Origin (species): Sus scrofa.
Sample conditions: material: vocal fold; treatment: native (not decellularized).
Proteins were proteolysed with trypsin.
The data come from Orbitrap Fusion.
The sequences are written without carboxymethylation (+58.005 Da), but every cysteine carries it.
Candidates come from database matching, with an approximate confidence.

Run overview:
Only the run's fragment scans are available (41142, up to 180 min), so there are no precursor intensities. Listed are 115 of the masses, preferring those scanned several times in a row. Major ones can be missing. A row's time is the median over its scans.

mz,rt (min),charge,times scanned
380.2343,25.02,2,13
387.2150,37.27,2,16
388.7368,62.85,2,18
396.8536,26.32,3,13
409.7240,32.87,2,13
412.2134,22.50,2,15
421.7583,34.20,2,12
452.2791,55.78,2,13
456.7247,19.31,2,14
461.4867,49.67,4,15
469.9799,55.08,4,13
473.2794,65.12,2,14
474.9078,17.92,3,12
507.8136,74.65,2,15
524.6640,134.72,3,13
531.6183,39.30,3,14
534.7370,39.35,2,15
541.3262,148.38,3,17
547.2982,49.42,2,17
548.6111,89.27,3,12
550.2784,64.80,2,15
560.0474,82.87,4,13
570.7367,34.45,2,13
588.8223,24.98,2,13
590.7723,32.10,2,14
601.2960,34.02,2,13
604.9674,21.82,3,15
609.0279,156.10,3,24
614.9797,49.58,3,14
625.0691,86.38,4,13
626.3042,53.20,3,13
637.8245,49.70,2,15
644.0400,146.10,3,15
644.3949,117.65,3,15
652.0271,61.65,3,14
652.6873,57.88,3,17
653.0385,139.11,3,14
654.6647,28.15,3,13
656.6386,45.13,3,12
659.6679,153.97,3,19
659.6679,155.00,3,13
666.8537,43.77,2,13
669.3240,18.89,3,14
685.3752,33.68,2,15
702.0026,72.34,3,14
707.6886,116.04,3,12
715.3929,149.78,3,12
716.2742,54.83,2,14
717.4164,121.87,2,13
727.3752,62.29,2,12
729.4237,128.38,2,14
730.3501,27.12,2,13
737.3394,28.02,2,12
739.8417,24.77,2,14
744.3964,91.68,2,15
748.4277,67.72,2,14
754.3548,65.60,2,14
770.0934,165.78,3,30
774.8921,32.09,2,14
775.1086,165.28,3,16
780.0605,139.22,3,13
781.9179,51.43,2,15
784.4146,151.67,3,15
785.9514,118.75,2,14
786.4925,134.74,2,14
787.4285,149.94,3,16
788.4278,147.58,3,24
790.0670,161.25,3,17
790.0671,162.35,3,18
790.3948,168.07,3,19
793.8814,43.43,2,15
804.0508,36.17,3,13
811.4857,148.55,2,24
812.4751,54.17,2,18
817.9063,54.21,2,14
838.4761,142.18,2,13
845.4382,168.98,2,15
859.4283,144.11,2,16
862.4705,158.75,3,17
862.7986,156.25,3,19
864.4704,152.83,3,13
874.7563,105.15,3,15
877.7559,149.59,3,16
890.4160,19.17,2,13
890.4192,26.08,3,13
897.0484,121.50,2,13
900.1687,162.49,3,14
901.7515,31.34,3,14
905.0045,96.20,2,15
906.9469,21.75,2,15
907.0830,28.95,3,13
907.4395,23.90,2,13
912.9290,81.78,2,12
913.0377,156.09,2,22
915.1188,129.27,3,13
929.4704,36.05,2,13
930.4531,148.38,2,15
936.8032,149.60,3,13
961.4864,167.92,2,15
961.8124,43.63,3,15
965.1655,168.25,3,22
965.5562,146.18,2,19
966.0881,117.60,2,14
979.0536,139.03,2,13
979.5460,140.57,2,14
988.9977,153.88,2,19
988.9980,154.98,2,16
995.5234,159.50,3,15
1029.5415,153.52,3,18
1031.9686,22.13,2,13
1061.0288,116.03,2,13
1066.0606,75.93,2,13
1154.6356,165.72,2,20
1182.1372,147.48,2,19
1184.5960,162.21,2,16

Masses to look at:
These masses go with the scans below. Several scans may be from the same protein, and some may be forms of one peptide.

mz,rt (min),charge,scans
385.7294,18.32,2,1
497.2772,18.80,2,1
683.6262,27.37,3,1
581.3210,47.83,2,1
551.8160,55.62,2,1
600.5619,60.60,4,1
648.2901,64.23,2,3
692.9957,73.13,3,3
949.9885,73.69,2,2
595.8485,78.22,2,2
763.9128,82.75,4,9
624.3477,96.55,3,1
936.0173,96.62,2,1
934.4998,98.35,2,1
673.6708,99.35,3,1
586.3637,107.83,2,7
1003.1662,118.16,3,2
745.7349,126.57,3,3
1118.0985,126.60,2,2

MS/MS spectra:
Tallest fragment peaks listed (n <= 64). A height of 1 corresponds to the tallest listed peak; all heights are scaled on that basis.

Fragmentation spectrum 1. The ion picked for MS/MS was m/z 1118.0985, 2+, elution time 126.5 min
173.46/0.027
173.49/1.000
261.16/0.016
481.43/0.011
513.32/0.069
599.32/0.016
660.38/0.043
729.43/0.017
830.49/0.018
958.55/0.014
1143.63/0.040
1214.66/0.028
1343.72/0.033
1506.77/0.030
Sequence: LFIQNLYEAGQQGIFPGLAR - 90%
From: Thyroglobulin (TG, F1RRV3)
Peak identities:
mz,ion
261.16,b2
513.32,y5
599.32,b5-NH3
660.38,y6
729.43,b6
830.49,y8
958.55,y9
1143.63,y11
1214.66,y12
1343.72,y13
1506.77,y14

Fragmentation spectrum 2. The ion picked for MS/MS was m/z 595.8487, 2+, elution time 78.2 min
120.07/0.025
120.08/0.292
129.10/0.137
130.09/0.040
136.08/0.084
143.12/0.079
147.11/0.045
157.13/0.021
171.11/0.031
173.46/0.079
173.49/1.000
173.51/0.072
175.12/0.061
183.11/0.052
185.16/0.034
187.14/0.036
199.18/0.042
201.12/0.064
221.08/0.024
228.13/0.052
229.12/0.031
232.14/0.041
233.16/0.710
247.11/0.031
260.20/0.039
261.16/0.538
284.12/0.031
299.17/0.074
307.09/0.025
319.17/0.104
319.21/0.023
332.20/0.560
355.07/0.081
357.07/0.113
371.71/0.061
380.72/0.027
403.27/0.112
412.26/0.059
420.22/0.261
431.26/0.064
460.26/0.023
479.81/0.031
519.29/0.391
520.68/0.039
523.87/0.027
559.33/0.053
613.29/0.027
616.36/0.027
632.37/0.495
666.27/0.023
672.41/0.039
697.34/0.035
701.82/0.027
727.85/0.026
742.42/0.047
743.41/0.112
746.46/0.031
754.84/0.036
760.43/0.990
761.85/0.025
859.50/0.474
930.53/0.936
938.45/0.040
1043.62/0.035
Sequence: FLAVQLVTSGR - 99%
From: Thyroglobulin (TG, F1RRV3)
Peak identities:
mz,ion
120.08,immonium F
143.12,int AV-CO
171.11,int AV
175.12,y1
183.11,int VT-H2O
201.12,int VT
228.13,int VQ
232.14,y2
233.16,a2
261.16,b2
299.17,int AVQ
319.17,y3
332.20,b3
371.71,y7-H2O++
380.72,y7++
403.27,a4
412.26,int LAVQ
420.22,y4
431.26,b4
519.29,y5
559.33,b5
632.37,y6
672.41,b6
742.42,y7-H2O
743.41,y7-NH3
760.43,y7
859.50,y8
930.53,y9
1043.62,y10

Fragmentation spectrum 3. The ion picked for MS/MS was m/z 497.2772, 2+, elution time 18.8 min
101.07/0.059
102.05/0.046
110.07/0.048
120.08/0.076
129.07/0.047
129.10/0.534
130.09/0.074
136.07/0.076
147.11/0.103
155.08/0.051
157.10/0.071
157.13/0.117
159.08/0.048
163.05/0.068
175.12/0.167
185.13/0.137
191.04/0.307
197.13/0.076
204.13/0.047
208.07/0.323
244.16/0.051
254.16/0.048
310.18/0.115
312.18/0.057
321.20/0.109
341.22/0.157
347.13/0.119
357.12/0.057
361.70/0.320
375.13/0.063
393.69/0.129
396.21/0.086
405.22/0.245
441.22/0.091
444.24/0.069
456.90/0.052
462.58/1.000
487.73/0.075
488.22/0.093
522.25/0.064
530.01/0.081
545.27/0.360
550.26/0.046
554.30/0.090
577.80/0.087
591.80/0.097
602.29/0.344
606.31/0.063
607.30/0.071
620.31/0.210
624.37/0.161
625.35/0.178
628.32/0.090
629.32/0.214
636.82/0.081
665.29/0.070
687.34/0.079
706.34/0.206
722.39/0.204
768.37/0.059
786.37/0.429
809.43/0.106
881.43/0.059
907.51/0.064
Sequence: LASPALEHR - 99%
From: Alpha-1-B glycoprotein (A0A8D1N9D4)
Peak identities:
mz,ion
102.05,immonium E
110.07,immonium H
157.13,a2
175.12,y1
185.13,b2
244.16,a3
312.18,y2
361.70,y6++
396.21,y7-H2O++
405.22,y7++
441.22,y3
554.30,y4
625.35,y5
722.39,y6
809.43,y7

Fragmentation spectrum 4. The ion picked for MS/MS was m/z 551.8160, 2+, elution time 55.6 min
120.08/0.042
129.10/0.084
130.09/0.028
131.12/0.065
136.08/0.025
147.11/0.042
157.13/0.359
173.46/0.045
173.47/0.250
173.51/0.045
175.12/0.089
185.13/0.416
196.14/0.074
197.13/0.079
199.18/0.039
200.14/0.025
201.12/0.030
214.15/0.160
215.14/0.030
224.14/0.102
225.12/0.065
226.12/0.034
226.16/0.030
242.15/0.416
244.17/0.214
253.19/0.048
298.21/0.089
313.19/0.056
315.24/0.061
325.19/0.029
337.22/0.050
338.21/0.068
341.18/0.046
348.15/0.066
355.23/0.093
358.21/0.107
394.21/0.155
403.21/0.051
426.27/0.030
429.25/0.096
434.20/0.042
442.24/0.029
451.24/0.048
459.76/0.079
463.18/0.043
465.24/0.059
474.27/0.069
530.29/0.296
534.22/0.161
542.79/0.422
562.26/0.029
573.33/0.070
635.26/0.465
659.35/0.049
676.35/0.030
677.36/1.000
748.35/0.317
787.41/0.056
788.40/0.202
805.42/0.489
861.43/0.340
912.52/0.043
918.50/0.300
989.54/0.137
Sequence: LALQFTANPK - 99%
From: Thyroglobulin (TG, F1RRV3)
Peak identities:
mz,ion
120.08,immonium F
129.10,y1-H2O
130.09,y1-NH3
147.11,y1
157.13,a2
185.13,b2
214.15,int LQ-CO
226.16,y2-H2O
242.15,int LQ
244.17,y2
298.21,b3
313.19,int ALQ
341.18,y3-NH3
358.21,y3
394.21,y7-H2O++
403.21,y7++
426.27,b4
429.25,y4
434.20,int FTAN
451.24,y8-NH3++
459.76,y8++
530.29,y5
573.33,b5
659.35,y6-H2O
677.36,y6
787.41,y7-H2O
788.40,y7-NH3
805.42,y7
918.50,y8
989.54,y9

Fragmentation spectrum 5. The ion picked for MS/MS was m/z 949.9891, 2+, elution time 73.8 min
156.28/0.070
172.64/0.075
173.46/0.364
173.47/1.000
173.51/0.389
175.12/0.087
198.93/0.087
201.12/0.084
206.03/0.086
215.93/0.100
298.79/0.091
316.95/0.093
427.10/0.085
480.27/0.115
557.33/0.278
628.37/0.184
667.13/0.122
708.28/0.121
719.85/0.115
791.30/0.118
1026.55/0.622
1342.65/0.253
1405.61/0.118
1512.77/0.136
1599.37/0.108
Sequence: SLSVGLDSNPATEAPEALK - 90%
From: Thyroglobulin (TG, F1RRV3)
Peak identities:
mz,ion
201.12,b2
557.33,b6
628.37,y6
719.85,y14-NH3++
1026.55,y10
1342.65,b14
1512.77,y15

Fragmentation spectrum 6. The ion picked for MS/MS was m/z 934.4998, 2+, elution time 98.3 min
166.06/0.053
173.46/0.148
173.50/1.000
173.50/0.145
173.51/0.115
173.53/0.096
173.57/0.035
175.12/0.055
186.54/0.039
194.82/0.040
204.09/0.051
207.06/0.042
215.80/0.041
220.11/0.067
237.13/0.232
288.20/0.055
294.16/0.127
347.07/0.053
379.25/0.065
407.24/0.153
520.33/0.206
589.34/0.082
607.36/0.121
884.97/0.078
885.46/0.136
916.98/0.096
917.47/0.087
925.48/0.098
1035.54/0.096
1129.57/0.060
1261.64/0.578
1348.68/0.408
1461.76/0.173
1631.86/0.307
Sequence: VHGLLSPEGTEALFELR - 99%
From: Alpha-1-B glycoprotein (A0A8D1N9D4)
Peak identities:
mz,ion
175.12,y1
237.13,b2
288.20,y2
294.16,b3
379.25,a4
407.24,b4
520.33,b5
589.34,b6-H2O
607.36,b6
884.97,y16++
885.46,y16++ isotope
1035.54,y9
1261.64,y11
1348.68,y12
1461.76,y13
1631.86,y15

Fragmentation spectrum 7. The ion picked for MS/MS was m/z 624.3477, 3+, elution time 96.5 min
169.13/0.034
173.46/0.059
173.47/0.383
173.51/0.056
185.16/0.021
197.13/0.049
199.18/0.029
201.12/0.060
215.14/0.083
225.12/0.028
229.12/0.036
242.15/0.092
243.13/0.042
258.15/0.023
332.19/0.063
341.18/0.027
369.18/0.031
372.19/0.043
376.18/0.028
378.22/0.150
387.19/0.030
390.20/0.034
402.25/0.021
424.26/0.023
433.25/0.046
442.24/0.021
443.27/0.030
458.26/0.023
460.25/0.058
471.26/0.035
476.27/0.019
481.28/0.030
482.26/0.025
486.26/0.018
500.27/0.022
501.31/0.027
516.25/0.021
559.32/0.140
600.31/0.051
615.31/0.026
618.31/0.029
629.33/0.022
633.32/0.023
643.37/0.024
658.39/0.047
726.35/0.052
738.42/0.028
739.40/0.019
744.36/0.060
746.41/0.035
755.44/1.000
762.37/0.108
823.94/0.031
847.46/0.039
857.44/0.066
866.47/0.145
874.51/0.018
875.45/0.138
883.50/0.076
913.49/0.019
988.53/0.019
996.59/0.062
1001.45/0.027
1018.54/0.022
Sequence: ELFVESGILQPVVQGQK - 99%
From: Thyroglobulin (TG, F1RRV3)
Peak identities:
mz,ion
169.13,int PV-CO
197.13,int PV
201.12,int VE-CO
215.14,a2
225.12,b2-H2O
229.12,int VE
242.15,int LQ
243.13,b2
258.15,y2-NH3
332.19,y3
372.19,b3-H2O
376.18,int FVE
378.22,y7++
387.19,int ESGI
390.20,b3
424.26,int QPVV
442.24,y4-H2O
460.25,y4
471.26,b4-H2O
481.28,int PVVQG
559.32,y5
600.31,b5-H2O
618.31,b5
658.39,y6
738.42,y7-NH3
744.36,b7-H2O
755.44,y7
762.37,b7
847.46,a8
857.44,b8-H2O
866.47,y8-NH3
875.45,b8
883.50,y8
988.53,b9
996.59,y9

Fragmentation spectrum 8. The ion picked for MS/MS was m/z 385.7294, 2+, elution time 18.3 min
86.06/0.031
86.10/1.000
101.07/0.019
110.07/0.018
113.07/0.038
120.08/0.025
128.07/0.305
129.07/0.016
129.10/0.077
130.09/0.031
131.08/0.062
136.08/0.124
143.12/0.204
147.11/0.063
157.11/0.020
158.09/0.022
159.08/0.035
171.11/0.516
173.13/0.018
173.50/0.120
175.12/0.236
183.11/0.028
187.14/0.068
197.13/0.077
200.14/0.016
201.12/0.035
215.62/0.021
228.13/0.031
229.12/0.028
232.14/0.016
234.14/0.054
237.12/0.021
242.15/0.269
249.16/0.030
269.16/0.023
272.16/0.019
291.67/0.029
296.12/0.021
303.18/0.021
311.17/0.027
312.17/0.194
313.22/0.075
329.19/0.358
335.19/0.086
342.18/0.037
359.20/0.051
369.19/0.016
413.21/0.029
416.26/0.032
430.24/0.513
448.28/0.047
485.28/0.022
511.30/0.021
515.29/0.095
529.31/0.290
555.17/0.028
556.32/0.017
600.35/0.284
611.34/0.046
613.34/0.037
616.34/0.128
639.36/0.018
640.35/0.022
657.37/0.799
Sequence: IGAVTPGR - 99%
From: Alpha-1-B glycoprotein (A0A8D1N9D4)
Peak identities:
mz,ion
86.10,immonium L/I
101.07,int GA-CO
129.07,int GA
143.12,a2
157.11,y1-H2O
158.09,y1-NH3
171.11,b2
173.13,int VT-CO
175.12,y1
183.11,int VT-H2O
201.12,int VT
215.62,y4++
228.13,int GAV
232.14,y2
242.15,b3
291.67,y6-H2O++
312.17,y3-NH3
329.19,y3
413.21,y4-NH3
430.24,y4
511.30,y5-H2O
529.31,y5
600.35,y6
639.36,y7-H2O
657.37,y7

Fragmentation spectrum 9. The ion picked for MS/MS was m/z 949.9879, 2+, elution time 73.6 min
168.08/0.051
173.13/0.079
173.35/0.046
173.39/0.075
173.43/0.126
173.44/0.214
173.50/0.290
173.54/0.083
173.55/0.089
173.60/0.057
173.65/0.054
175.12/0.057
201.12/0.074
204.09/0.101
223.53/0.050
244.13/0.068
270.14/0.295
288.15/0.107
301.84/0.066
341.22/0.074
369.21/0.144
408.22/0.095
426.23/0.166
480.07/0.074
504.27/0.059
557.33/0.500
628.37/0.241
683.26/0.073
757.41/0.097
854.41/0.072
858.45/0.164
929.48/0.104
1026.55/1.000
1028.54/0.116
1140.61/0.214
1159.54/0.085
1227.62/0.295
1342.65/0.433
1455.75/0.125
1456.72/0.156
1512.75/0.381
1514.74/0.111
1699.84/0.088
The same precursor as scan 5 and at about the same time. Recurring here: that scan's b2, b6, b14, y6, y10 and y15.
Sequence: SLSVGLDSNPATEAPEALK - 99%
From: Thyroglobulin (TG, F1RRV3)
Peak identities:
mz,ion
173.13,a2
201.12,b2
244.13,int SVG
270.14,b3-H2O
288.15,b3
369.21,b4-H2O
426.23,b5-H2O
557.33,b6
628.37,y6
757.41,y7
858.45,y8
929.48,y9
1026.55,y10
1140.61,y11
1227.62,y12
1342.65,b14
1455.75,y14
1512.75,y15

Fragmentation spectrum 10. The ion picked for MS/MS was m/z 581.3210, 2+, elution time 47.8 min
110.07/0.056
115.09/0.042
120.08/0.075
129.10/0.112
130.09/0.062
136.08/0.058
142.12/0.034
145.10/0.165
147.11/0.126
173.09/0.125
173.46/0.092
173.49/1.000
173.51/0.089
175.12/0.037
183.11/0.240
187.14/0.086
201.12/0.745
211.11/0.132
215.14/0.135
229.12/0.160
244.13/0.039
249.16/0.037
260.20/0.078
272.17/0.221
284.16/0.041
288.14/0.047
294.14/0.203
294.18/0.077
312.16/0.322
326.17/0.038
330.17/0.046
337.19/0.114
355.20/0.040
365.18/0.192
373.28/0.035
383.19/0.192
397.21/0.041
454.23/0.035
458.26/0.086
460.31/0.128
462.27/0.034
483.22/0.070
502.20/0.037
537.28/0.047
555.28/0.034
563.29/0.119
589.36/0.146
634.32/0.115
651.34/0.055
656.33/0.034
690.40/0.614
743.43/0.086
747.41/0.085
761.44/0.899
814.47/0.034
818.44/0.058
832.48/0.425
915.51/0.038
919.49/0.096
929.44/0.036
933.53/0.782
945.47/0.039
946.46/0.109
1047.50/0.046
Sequence: EVTAATESLLK - 99%
From: Thyroglobulin (TG, F1RRV3)
Peak identities:
mz,ion
129.10,y1-H2O
130.09,y1-NH3
145.10,int TA-CO
147.11,y1
173.09,int TA
201.12,a2
211.11,b2-H2O
229.12,b2
244.13,int TAA
260.20,y2
312.16,b3-H2O
330.17,b3
373.28,y3
383.19,b4-H2O
454.23,b5-H2O
458.26,y9-H2O++
460.31,y4
555.28,b6-H2O
589.36,y5
690.40,y6
743.43,y7-H2O
761.44,y7
814.47,y8-H2O
832.48,y8
915.51,y9-H2O
933.53,y9

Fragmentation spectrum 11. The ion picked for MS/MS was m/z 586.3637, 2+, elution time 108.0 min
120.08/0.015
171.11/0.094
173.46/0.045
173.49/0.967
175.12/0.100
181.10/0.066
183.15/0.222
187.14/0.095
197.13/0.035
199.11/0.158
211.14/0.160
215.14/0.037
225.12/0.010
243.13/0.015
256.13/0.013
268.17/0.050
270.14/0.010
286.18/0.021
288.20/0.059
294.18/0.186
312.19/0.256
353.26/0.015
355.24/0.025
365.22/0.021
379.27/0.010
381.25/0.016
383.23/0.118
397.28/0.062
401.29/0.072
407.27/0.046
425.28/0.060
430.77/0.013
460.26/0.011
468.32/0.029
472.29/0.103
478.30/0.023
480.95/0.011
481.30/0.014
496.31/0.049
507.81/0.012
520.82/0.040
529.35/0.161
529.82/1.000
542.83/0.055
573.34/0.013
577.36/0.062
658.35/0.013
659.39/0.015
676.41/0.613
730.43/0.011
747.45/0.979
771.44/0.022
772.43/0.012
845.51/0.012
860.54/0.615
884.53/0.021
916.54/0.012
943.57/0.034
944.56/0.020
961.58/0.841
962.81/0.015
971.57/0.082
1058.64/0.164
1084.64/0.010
Sequence: LPTLAFQLLR - 99%
From: Alpha-1-B glycoprotein (A0A8D1N9D4)
Peak identities:
mz,ion
120.08,immonium F
171.11,int PT-CO
175.12,y1
181.10,int PT-H2O
183.15,a2
187.14,int TL-CO
197.13,int TL-H2O
199.11,int PT
211.14,b2
215.14,int TL
268.17,int TLA-H2O
286.18,int TLA
288.20,y2
294.18,b3-H2O
312.19,b3
355.24,int QLL
383.23,int PTLA
397.28,a4
401.29,y3
407.27,b4-H2O
425.28,b4
430.77,y7++
460.26,int LAFQ
468.32,a5
472.29,y8-H2O++
478.30,b5-H2O
481.30,y8++
496.31,b5
520.82,y9-H2O++
529.35,y4
529.82,y9++
577.36,precursor-H2O++
658.35,int PTLAFQ
659.39,y5-NH3
676.41,y5
730.43,y6-NH3
747.45,y6
771.44,b7
860.54,y7
884.53,b8
943.57,y8-H2O
944.56,y8-NH3
961.58,y8
1058.64,y9

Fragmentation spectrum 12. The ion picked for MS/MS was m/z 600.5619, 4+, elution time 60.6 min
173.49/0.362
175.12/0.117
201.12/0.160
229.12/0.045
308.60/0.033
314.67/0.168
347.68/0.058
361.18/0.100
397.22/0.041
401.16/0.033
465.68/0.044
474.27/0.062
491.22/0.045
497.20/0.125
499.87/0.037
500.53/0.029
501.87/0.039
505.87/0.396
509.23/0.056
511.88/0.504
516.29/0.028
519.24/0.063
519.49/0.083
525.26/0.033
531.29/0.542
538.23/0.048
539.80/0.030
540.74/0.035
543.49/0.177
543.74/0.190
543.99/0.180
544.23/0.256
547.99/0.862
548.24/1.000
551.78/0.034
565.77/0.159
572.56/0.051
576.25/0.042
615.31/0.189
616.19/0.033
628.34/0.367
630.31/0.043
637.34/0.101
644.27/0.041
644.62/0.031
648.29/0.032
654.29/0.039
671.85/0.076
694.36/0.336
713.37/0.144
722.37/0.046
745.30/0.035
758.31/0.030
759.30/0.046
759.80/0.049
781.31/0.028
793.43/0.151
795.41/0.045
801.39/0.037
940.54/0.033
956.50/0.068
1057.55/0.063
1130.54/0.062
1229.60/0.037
Sequence: VWSHHPSADLVLTYVGPQHAGK - 90%
From: Alpha-1-B glycoprotein (A0A8D1N9D4)
Peak identities:
mz,ion
347.68,y7++
397.22,y8++
509.23,b9++
565.77,b10++
615.31,b11++
637.34,y6
671.85,b12++
694.36,y7
713.37,b13-H2O++
722.37,b13++
793.43,y8
956.50,y9
1057.55,y10
1130.54,b10
1229.60,b11

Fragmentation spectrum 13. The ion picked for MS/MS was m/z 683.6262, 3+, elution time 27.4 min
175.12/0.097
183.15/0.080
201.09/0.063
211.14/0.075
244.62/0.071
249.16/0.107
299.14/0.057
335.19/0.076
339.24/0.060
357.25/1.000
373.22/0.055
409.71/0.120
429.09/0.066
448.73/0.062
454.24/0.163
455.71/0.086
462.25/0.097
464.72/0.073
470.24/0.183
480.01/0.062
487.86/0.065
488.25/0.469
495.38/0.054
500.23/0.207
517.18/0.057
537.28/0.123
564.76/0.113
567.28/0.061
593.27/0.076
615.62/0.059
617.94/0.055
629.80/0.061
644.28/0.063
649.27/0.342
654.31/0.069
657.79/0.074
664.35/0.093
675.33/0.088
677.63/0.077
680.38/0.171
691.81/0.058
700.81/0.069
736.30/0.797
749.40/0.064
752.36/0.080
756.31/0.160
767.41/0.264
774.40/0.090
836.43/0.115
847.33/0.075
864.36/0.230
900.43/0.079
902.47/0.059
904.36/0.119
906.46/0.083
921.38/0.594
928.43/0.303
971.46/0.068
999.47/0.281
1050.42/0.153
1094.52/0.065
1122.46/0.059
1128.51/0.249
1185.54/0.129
Sequence: RPSEPLSCAEGQSCPSER - 99%
From: Thyroglobulin (TG, F1RRV3)
Peak identities:
mz,ion
175.12,y1
183.15,int PL-CO
201.09,int AE
211.14,int PL
244.62,y4++
455.71,b8-H2O++
464.72,b8++
470.24,b4
488.25,y4
500.23,b9++
564.76,b10++
593.27,b11++
649.27,y5
677.63,precursor-H2O+++
680.38,b6
691.81,b13-H2O++
700.81,b13++
736.30,y6
749.40,b7-H2O
767.41,b7
847.33,y7-NH3
864.36,y7
900.43,a8
904.36,y8-NH3
921.38,y8
928.43,b8
971.46,a9
999.47,b9
1050.42,y9
1128.51,b10
1185.54,b11

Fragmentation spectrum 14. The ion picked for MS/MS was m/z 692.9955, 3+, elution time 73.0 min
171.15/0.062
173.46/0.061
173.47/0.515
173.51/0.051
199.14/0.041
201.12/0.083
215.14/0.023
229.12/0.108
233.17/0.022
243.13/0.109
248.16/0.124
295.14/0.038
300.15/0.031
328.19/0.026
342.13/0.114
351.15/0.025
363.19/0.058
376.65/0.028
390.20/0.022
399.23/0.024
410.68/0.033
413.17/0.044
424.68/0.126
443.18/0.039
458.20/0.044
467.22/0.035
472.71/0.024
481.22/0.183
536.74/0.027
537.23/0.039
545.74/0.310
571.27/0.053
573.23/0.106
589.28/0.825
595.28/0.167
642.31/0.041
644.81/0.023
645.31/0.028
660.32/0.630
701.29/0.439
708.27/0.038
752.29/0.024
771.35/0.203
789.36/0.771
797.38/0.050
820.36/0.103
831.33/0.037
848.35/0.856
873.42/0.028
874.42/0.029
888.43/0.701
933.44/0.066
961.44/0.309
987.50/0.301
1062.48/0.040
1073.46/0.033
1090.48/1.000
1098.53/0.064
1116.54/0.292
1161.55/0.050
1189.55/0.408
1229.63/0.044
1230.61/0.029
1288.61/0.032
Sequence: REGDDQFLEVVEAPEDTK - 99%
From: Alpha-1-B glycoprotein (A0A8D1N9D4)
Peak identities:
mz,ion
171.15,int VV-CO
199.14,int VV
201.12,int EV-CO
215.14,int LE-CO
229.12,int EV
243.13,int LE
248.16,y2
295.14,y5++
300.15,int VEA
328.19,int EVV
342.13,int PED
351.15,b6++
363.19,y3
390.20,int FLE
413.17,int APED
424.68,b7++
443.18,int PEDT
458.20,b4
481.22,b8++
536.74,b9-H2O++
537.23,b9-NH3++
545.74,b9++
571.27,y5-H2O
573.23,b5
589.28,y5
595.28,b10++
642.31,y6-H2O
644.81,b11++
645.31,b11++ isotope
660.32,y6
701.29,b6
771.35,y7-H2O
789.36,y7
820.36,a7
831.33,b7-NH3
848.35,b7
888.43,y8
933.44,a8
961.44,b8
987.50,y9
1062.48,a9
1073.46,b9-NH3
1090.48,b9
1098.53,y10-H2O
1116.54,y10
1161.55,a10
1189.55,b10
1229.63,y11
1288.61,b11

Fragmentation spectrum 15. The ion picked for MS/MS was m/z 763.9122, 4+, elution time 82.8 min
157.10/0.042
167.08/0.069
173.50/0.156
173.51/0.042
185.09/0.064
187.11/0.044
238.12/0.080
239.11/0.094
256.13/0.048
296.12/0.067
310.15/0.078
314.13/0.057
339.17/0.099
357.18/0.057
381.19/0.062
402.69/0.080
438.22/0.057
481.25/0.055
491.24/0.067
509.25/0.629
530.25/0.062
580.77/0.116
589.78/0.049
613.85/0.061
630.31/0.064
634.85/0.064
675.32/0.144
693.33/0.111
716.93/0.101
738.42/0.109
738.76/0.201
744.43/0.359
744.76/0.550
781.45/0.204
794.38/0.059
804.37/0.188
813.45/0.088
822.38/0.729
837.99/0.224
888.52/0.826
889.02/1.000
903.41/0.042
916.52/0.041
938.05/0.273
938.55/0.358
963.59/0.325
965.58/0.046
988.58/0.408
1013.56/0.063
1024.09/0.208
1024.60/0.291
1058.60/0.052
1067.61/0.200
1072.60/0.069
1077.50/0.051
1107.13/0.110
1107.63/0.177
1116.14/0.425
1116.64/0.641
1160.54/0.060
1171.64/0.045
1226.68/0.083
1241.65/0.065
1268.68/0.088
Sequence: THAAGAPSEPSATVTIEELARPPPPTLTIK - 99%
From: Alpha-1-B glycoprotein (A0A8D1N9D4)
Peak identities:
mz,ion
157.10,int PS-CO
167.08,int PS-H2O
185.09,int PS
238.12,int APS-H2O
239.11,b2
256.13,int APS
296.12,int PSE-H2O
310.15,b3
314.13,int PSE
357.18,int PSAT
381.19,b4
402.69,b9-H2O++
481.25,a6
491.24,b6-H2O
509.25,b6
530.25,b12-H2O++
580.77,b13-H2O++
589.78,b13++
630.31,b14-H2O++
675.32,b8-H2O
693.33,b8
716.93,y13++
744.43,y21+++
744.76,y21+++ isotope
781.45,y14++
794.38,a9
804.37,b9-H2O
822.38,b9
837.99,y15++
888.52,y16++
889.02,y16++ isotope
938.05,y17++
938.55,y17++ isotope
963.59,y9
988.58,y18++
1024.09,y19++
1024.60,y19++ isotope
1058.60,y20-H2O++
1067.61,y20++
1077.50,b12
1107.13,y21-H2O++
1107.63,y21-NH3++
1116.14,y21++
1116.64,y21++ isotope
1160.54,b13-H2O

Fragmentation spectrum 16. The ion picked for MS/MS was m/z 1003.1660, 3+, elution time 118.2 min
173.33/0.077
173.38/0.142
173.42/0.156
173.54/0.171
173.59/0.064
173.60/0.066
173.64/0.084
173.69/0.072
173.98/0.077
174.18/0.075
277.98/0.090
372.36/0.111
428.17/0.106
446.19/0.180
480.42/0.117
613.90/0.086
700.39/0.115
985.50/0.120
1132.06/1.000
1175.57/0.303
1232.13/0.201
Sequence: TDSAAVLSPGSGVSFTCVATLEGVHFQLR - 60% / other - 40%
From: Alpha-1-B glycoprotein (A0A8D1N9D4), if the peptide is right
Peak identities:
mz,ion
428.17,b5-H2O
446.19,b5
700.39,y5
1132.06,y21++
1175.57,y22++
1232.13,y23++

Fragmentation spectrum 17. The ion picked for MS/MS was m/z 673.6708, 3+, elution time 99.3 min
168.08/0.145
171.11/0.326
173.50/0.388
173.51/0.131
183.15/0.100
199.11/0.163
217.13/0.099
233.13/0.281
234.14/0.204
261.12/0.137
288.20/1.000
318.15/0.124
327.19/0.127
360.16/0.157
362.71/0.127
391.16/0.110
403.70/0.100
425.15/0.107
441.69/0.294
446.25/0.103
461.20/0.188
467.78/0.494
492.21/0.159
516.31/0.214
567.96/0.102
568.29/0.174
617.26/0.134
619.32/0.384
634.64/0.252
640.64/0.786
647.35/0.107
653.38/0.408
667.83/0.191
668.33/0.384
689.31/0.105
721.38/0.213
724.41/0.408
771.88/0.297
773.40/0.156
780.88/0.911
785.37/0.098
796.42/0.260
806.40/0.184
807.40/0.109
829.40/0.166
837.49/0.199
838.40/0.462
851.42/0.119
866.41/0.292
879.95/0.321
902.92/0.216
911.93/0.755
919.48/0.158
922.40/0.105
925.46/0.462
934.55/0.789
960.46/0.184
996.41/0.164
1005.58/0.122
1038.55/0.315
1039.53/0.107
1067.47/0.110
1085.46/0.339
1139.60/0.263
Sequence: YPGPYSDFSAPLAHLDLR - 99%
From: Thyroglobulin (TG, F1RRV3)
Peak identities:
mz,ion
233.13,a2
261.12,b2
288.20,y2
318.15,b3
327.19,y5++
362.71,y6++
467.78,y8++
516.31,y4
567.96,y15+++
568.29,y15+++ isotope
617.26,int PGPYSD
619.32,y17+++
647.35,int PLAHLD
653.38,y5
721.38,y13++
724.41,y6
837.49,y7
866.41,b16++
879.95,y16++
934.55,y8
996.41,b9-H2O
1005.58,y9
1085.46,b10

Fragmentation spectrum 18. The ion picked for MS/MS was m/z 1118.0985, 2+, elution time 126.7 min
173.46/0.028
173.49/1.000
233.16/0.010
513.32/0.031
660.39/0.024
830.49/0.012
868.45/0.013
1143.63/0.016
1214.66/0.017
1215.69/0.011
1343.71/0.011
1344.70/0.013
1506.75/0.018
The same precursor as scan 1 and at about the same time. Recurring here: scan 1's y5, y6, y8, y11, y12, y13 and y14.
Sequence: LFIQNLYEAGQQGIFPGLAR - 90%
From: Thyroglobulin (TG, F1RRV3)
Peak identities:
mz,ion
233.16,a2
513.32,y5
660.39,y6
830.49,y8
1143.63,y11
1214.66,y12
1343.71,y13
1344.70,y13 isotope
1506.75,y14

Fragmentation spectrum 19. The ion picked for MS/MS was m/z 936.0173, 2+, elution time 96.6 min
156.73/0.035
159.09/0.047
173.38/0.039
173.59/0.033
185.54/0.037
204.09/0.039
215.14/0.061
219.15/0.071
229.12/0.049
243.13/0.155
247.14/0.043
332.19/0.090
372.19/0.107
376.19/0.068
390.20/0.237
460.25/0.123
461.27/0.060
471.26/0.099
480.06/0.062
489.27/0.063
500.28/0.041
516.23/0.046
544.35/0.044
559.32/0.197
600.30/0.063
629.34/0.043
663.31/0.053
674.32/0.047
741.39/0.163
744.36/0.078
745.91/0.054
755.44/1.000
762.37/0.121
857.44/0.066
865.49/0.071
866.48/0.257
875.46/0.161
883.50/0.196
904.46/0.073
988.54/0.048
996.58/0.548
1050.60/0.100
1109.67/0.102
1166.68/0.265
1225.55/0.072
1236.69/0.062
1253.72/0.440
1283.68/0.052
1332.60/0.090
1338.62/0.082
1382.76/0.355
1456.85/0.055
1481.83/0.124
The same neutral mass as scan 7, in a different charge state and at about the same time. Shared peaks include that scan's b8, b9, y3, y4, y5, y7, y8 and y9.
Sequence: ELFVESGILQPVVQGQK - 99%
From: Thyroglobulin (TG, F1RRV3)
Peak identities:
mz,ion
215.14,a2
219.15,int FV-CO
229.12,int VE
243.13,b2
247.14,int FV
332.19,y3
372.19,b3-H2O
376.19,int FVE
390.20,b3
460.25,y4
471.26,b4-H2O
489.27,b4
559.32,y5
744.36,b7-H2O
755.44,y7
762.37,b7
857.44,b8-H2O
866.48,y8-NH3
875.46,b8
883.50,y8
988.54,b9
996.58,y9
1109.67,y10
1166.68,y11
1236.69,y12-NH3
1253.72,y12
1382.76,y13
1481.83,y14

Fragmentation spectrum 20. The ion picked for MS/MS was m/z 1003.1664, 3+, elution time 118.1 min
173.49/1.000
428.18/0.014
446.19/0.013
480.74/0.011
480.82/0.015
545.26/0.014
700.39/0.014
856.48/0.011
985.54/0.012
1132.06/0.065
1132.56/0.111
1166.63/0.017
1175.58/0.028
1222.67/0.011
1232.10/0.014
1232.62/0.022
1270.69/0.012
Sequence: TDSAAVLSPGSGVSFTCVATLEGVHFQLR - 90%
From: Alpha-1-B glycoprotein (A0A8D1N9D4)
Peak identities:
mz,ion
428.18,b5-H2O
446.19,b5
545.26,b6
700.39,y5
856.48,y7
985.54,y8
1132.06,y21++
1132.56,y21++ isotope
1175.58,y22++
1232.10,y23++
1270.69,y11

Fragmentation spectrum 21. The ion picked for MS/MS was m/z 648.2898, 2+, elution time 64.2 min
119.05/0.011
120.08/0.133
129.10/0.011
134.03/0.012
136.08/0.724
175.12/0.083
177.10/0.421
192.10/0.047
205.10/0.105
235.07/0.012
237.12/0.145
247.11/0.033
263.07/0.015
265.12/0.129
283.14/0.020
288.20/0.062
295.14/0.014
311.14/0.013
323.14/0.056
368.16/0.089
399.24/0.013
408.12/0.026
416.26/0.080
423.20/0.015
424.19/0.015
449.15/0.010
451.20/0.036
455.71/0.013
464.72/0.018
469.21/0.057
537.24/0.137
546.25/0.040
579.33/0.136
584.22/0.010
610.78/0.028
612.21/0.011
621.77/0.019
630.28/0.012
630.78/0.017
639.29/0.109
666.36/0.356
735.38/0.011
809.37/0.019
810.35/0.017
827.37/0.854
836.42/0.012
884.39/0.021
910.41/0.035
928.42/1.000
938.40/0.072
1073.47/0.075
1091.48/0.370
Sequence: GFYTCSYQLR - 99%
From: Alpha-1-B glycoprotein (A0A8D1N9D4)
Peak identities:
mz,ion
120.08,immonium F
136.08,immonium Y
175.12,y1
177.10,a2
205.10,b2
235.07,int TC-CO
237.12,int YT-CO
247.11,int YT-H2O
263.07,int TC
265.12,int YT
283.14,int FY-CO
288.20,y2
311.14,int FY
368.16,b3
399.24,y3-NH3
416.26,y3
451.20,b4-H2O
455.71,y7-H2O++
464.72,y7++
469.21,b4
537.24,y8-H2O++
546.25,y8++
579.33,y4
610.78,y9-H2O++
612.21,b5-H2O
639.29,precursor-H2O++
666.36,y5
809.37,y6-H2O
810.35,y6-NH3
827.37,y6
910.41,y7-H2O
928.42,y7
1073.47,y8-H2O
1091.48,y8

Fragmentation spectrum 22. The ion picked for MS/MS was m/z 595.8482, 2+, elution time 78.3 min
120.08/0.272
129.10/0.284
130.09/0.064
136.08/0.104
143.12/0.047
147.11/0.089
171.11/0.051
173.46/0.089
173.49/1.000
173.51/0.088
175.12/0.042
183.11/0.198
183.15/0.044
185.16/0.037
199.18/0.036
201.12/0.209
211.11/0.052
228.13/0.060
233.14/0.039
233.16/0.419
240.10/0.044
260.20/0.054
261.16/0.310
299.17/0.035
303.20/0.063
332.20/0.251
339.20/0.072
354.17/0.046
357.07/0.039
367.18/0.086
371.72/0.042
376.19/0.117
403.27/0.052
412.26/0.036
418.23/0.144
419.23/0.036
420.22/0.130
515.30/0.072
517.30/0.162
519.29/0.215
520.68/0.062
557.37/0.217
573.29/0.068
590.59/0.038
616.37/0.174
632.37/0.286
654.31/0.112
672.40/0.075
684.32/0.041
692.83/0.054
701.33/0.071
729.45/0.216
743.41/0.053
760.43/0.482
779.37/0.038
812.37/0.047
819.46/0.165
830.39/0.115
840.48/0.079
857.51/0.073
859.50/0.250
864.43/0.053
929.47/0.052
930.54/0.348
Same precursor as scan 2 and at about the same time. The peaks in common include that scan's b3, y1, y4, y5, y6, y7, y8 and y9.
Sequence: FLAVQLVTSGR - 99%
From: Thyroglobulin (TG, F1RRV3)
Peak identities:
mz,ion
120.08,immonium F
175.12,y1
233.16,a2
261.16,b2
299.17,int AVQ
332.20,b3
371.72,y7-H2O++
412.26,int LAVQ
420.22,y4
519.29,y5
632.37,y6
743.41,y7-NH3
760.43,y7
859.50,y8
930.54,y9

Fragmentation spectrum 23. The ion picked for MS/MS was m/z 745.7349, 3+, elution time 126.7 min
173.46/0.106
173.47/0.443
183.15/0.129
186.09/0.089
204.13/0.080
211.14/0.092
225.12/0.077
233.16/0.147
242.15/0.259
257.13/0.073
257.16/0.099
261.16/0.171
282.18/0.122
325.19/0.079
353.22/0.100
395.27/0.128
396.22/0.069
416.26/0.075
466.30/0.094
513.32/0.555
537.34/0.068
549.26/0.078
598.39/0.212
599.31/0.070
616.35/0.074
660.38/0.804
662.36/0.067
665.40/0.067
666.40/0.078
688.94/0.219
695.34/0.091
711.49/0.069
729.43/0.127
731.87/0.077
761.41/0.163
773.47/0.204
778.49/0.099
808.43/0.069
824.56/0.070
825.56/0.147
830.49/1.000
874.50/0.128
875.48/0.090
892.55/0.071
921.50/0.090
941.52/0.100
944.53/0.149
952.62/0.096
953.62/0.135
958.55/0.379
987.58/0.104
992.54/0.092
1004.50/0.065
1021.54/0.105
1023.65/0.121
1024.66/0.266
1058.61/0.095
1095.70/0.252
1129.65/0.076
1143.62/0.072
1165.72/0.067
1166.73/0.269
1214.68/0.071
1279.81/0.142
The same neutral mass as scan 1, in a different charge state and at about the same time. Recurring here: that scan's b2, b6, y5, y6, y8, y9 and y11.
Sequence: LFIQNLYEAGQQGIFPGLAR - 99%
From: Thyroglobulin (TG, F1RRV3)
Peak identities:
mz,ion
186.09,int GQ
233.16,a2
242.15,int IQ
257.13,int QQ
257.16,y5++
261.16,b2
416.26,y4
513.32,y5
616.35,b5
660.38,y6
729.43,b6
773.47,y7
830.49,y8
941.52,y9-NH3
958.55,y9
1004.50,b8-NH3
1021.54,b8
1143.62,y11
Probable co-eluting peptide: LPIAAAQILPALLGK (2+, m/z 744.98): y2 204.13, b2 211.14, b4 395.27, b5 466.30, b6 537.34, y6 598.39, b7 665.40, y8 824.56, y9 952.62, y10 1023.65

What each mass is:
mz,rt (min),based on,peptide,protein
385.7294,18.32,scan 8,IGAVTPGR,Alpha-1-B glycoprotein (A0A8D1N9D4)
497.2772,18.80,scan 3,LASPALEHR,Alpha-1-B glycoprotein (A0A8D1N9D4)
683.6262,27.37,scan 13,RPSEPLSCAEGQSCPSER,TG
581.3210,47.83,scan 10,EVTAATESLLK,TG
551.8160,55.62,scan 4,LALQFTANPK,TG
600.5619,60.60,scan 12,VWSHHPSADLVLTYVGPQHAGK,Alpha-1-B glycoprotein (A0A8D1N9D4)
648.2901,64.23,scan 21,GFYTCSYQLR,Alpha-1-B glycoprotein (A0A8D1N9D4)
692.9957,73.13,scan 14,REGDDQFLEVVEAPEDTK,Alpha-1-B glycoprotein (A0A8D1N9D4)
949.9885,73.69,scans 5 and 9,SLSVGLDSNPATEAPEALK,TG
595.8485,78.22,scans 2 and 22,FLAVQLVTSGR,TG
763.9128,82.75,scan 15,THAAGAPSEPSATVTIEELARPPPPTLTIK,Alpha-1-B glycoprotein (A0A8D1N9D4)
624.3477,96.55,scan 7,ELFVESGILQPVVQGQK,TG
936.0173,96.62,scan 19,ELFVESGILQPVVQGQK,TG
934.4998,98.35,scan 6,VHGLLSPEGTEALFELR,Alpha-1-B glycoprotein (A0A8D1N9D4)
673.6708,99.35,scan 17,YPGPYSDFSAPLAHLDLR,TG
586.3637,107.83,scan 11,LPTLAFQLLR,Alpha-1-B glycoprotein (A0A8D1N9D4)
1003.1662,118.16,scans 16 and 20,TDSAAVLSPGSGVSFTCVATLEGVHFQLR,Alpha-1-B glycoprotein (A0A8D1N9D4)
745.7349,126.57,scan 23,LFIQNLYEAGQQGIFPGLAR,TG
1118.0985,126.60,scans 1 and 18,LFIQNLYEAGQQGIFPGLAR,TG

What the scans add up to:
- Scans 1, 2, 4, 5, 7, 9, 10, 13, 17, 18, 19, 22 and 23: 8 peptides of Thyroglobulin (TG, F1RRV3). These scans cover residues 284-294, 351-368, 414-430, 432-442, 457-466, 522-540, 821-840 and 881-898 of its 2692 residues.
- Scans 3, 6, 8, 11, 12, 14, 15, 20 and 21: 9 peptides of Alpha-1-B glycoprotein (A0A8D1N9D4). These scans cover residues 53-62, 72-80, 155-172, 189-247, 278-287, 354-370, 418-425 and 454-475 of its 500 residues. Scan 16 may belong here too.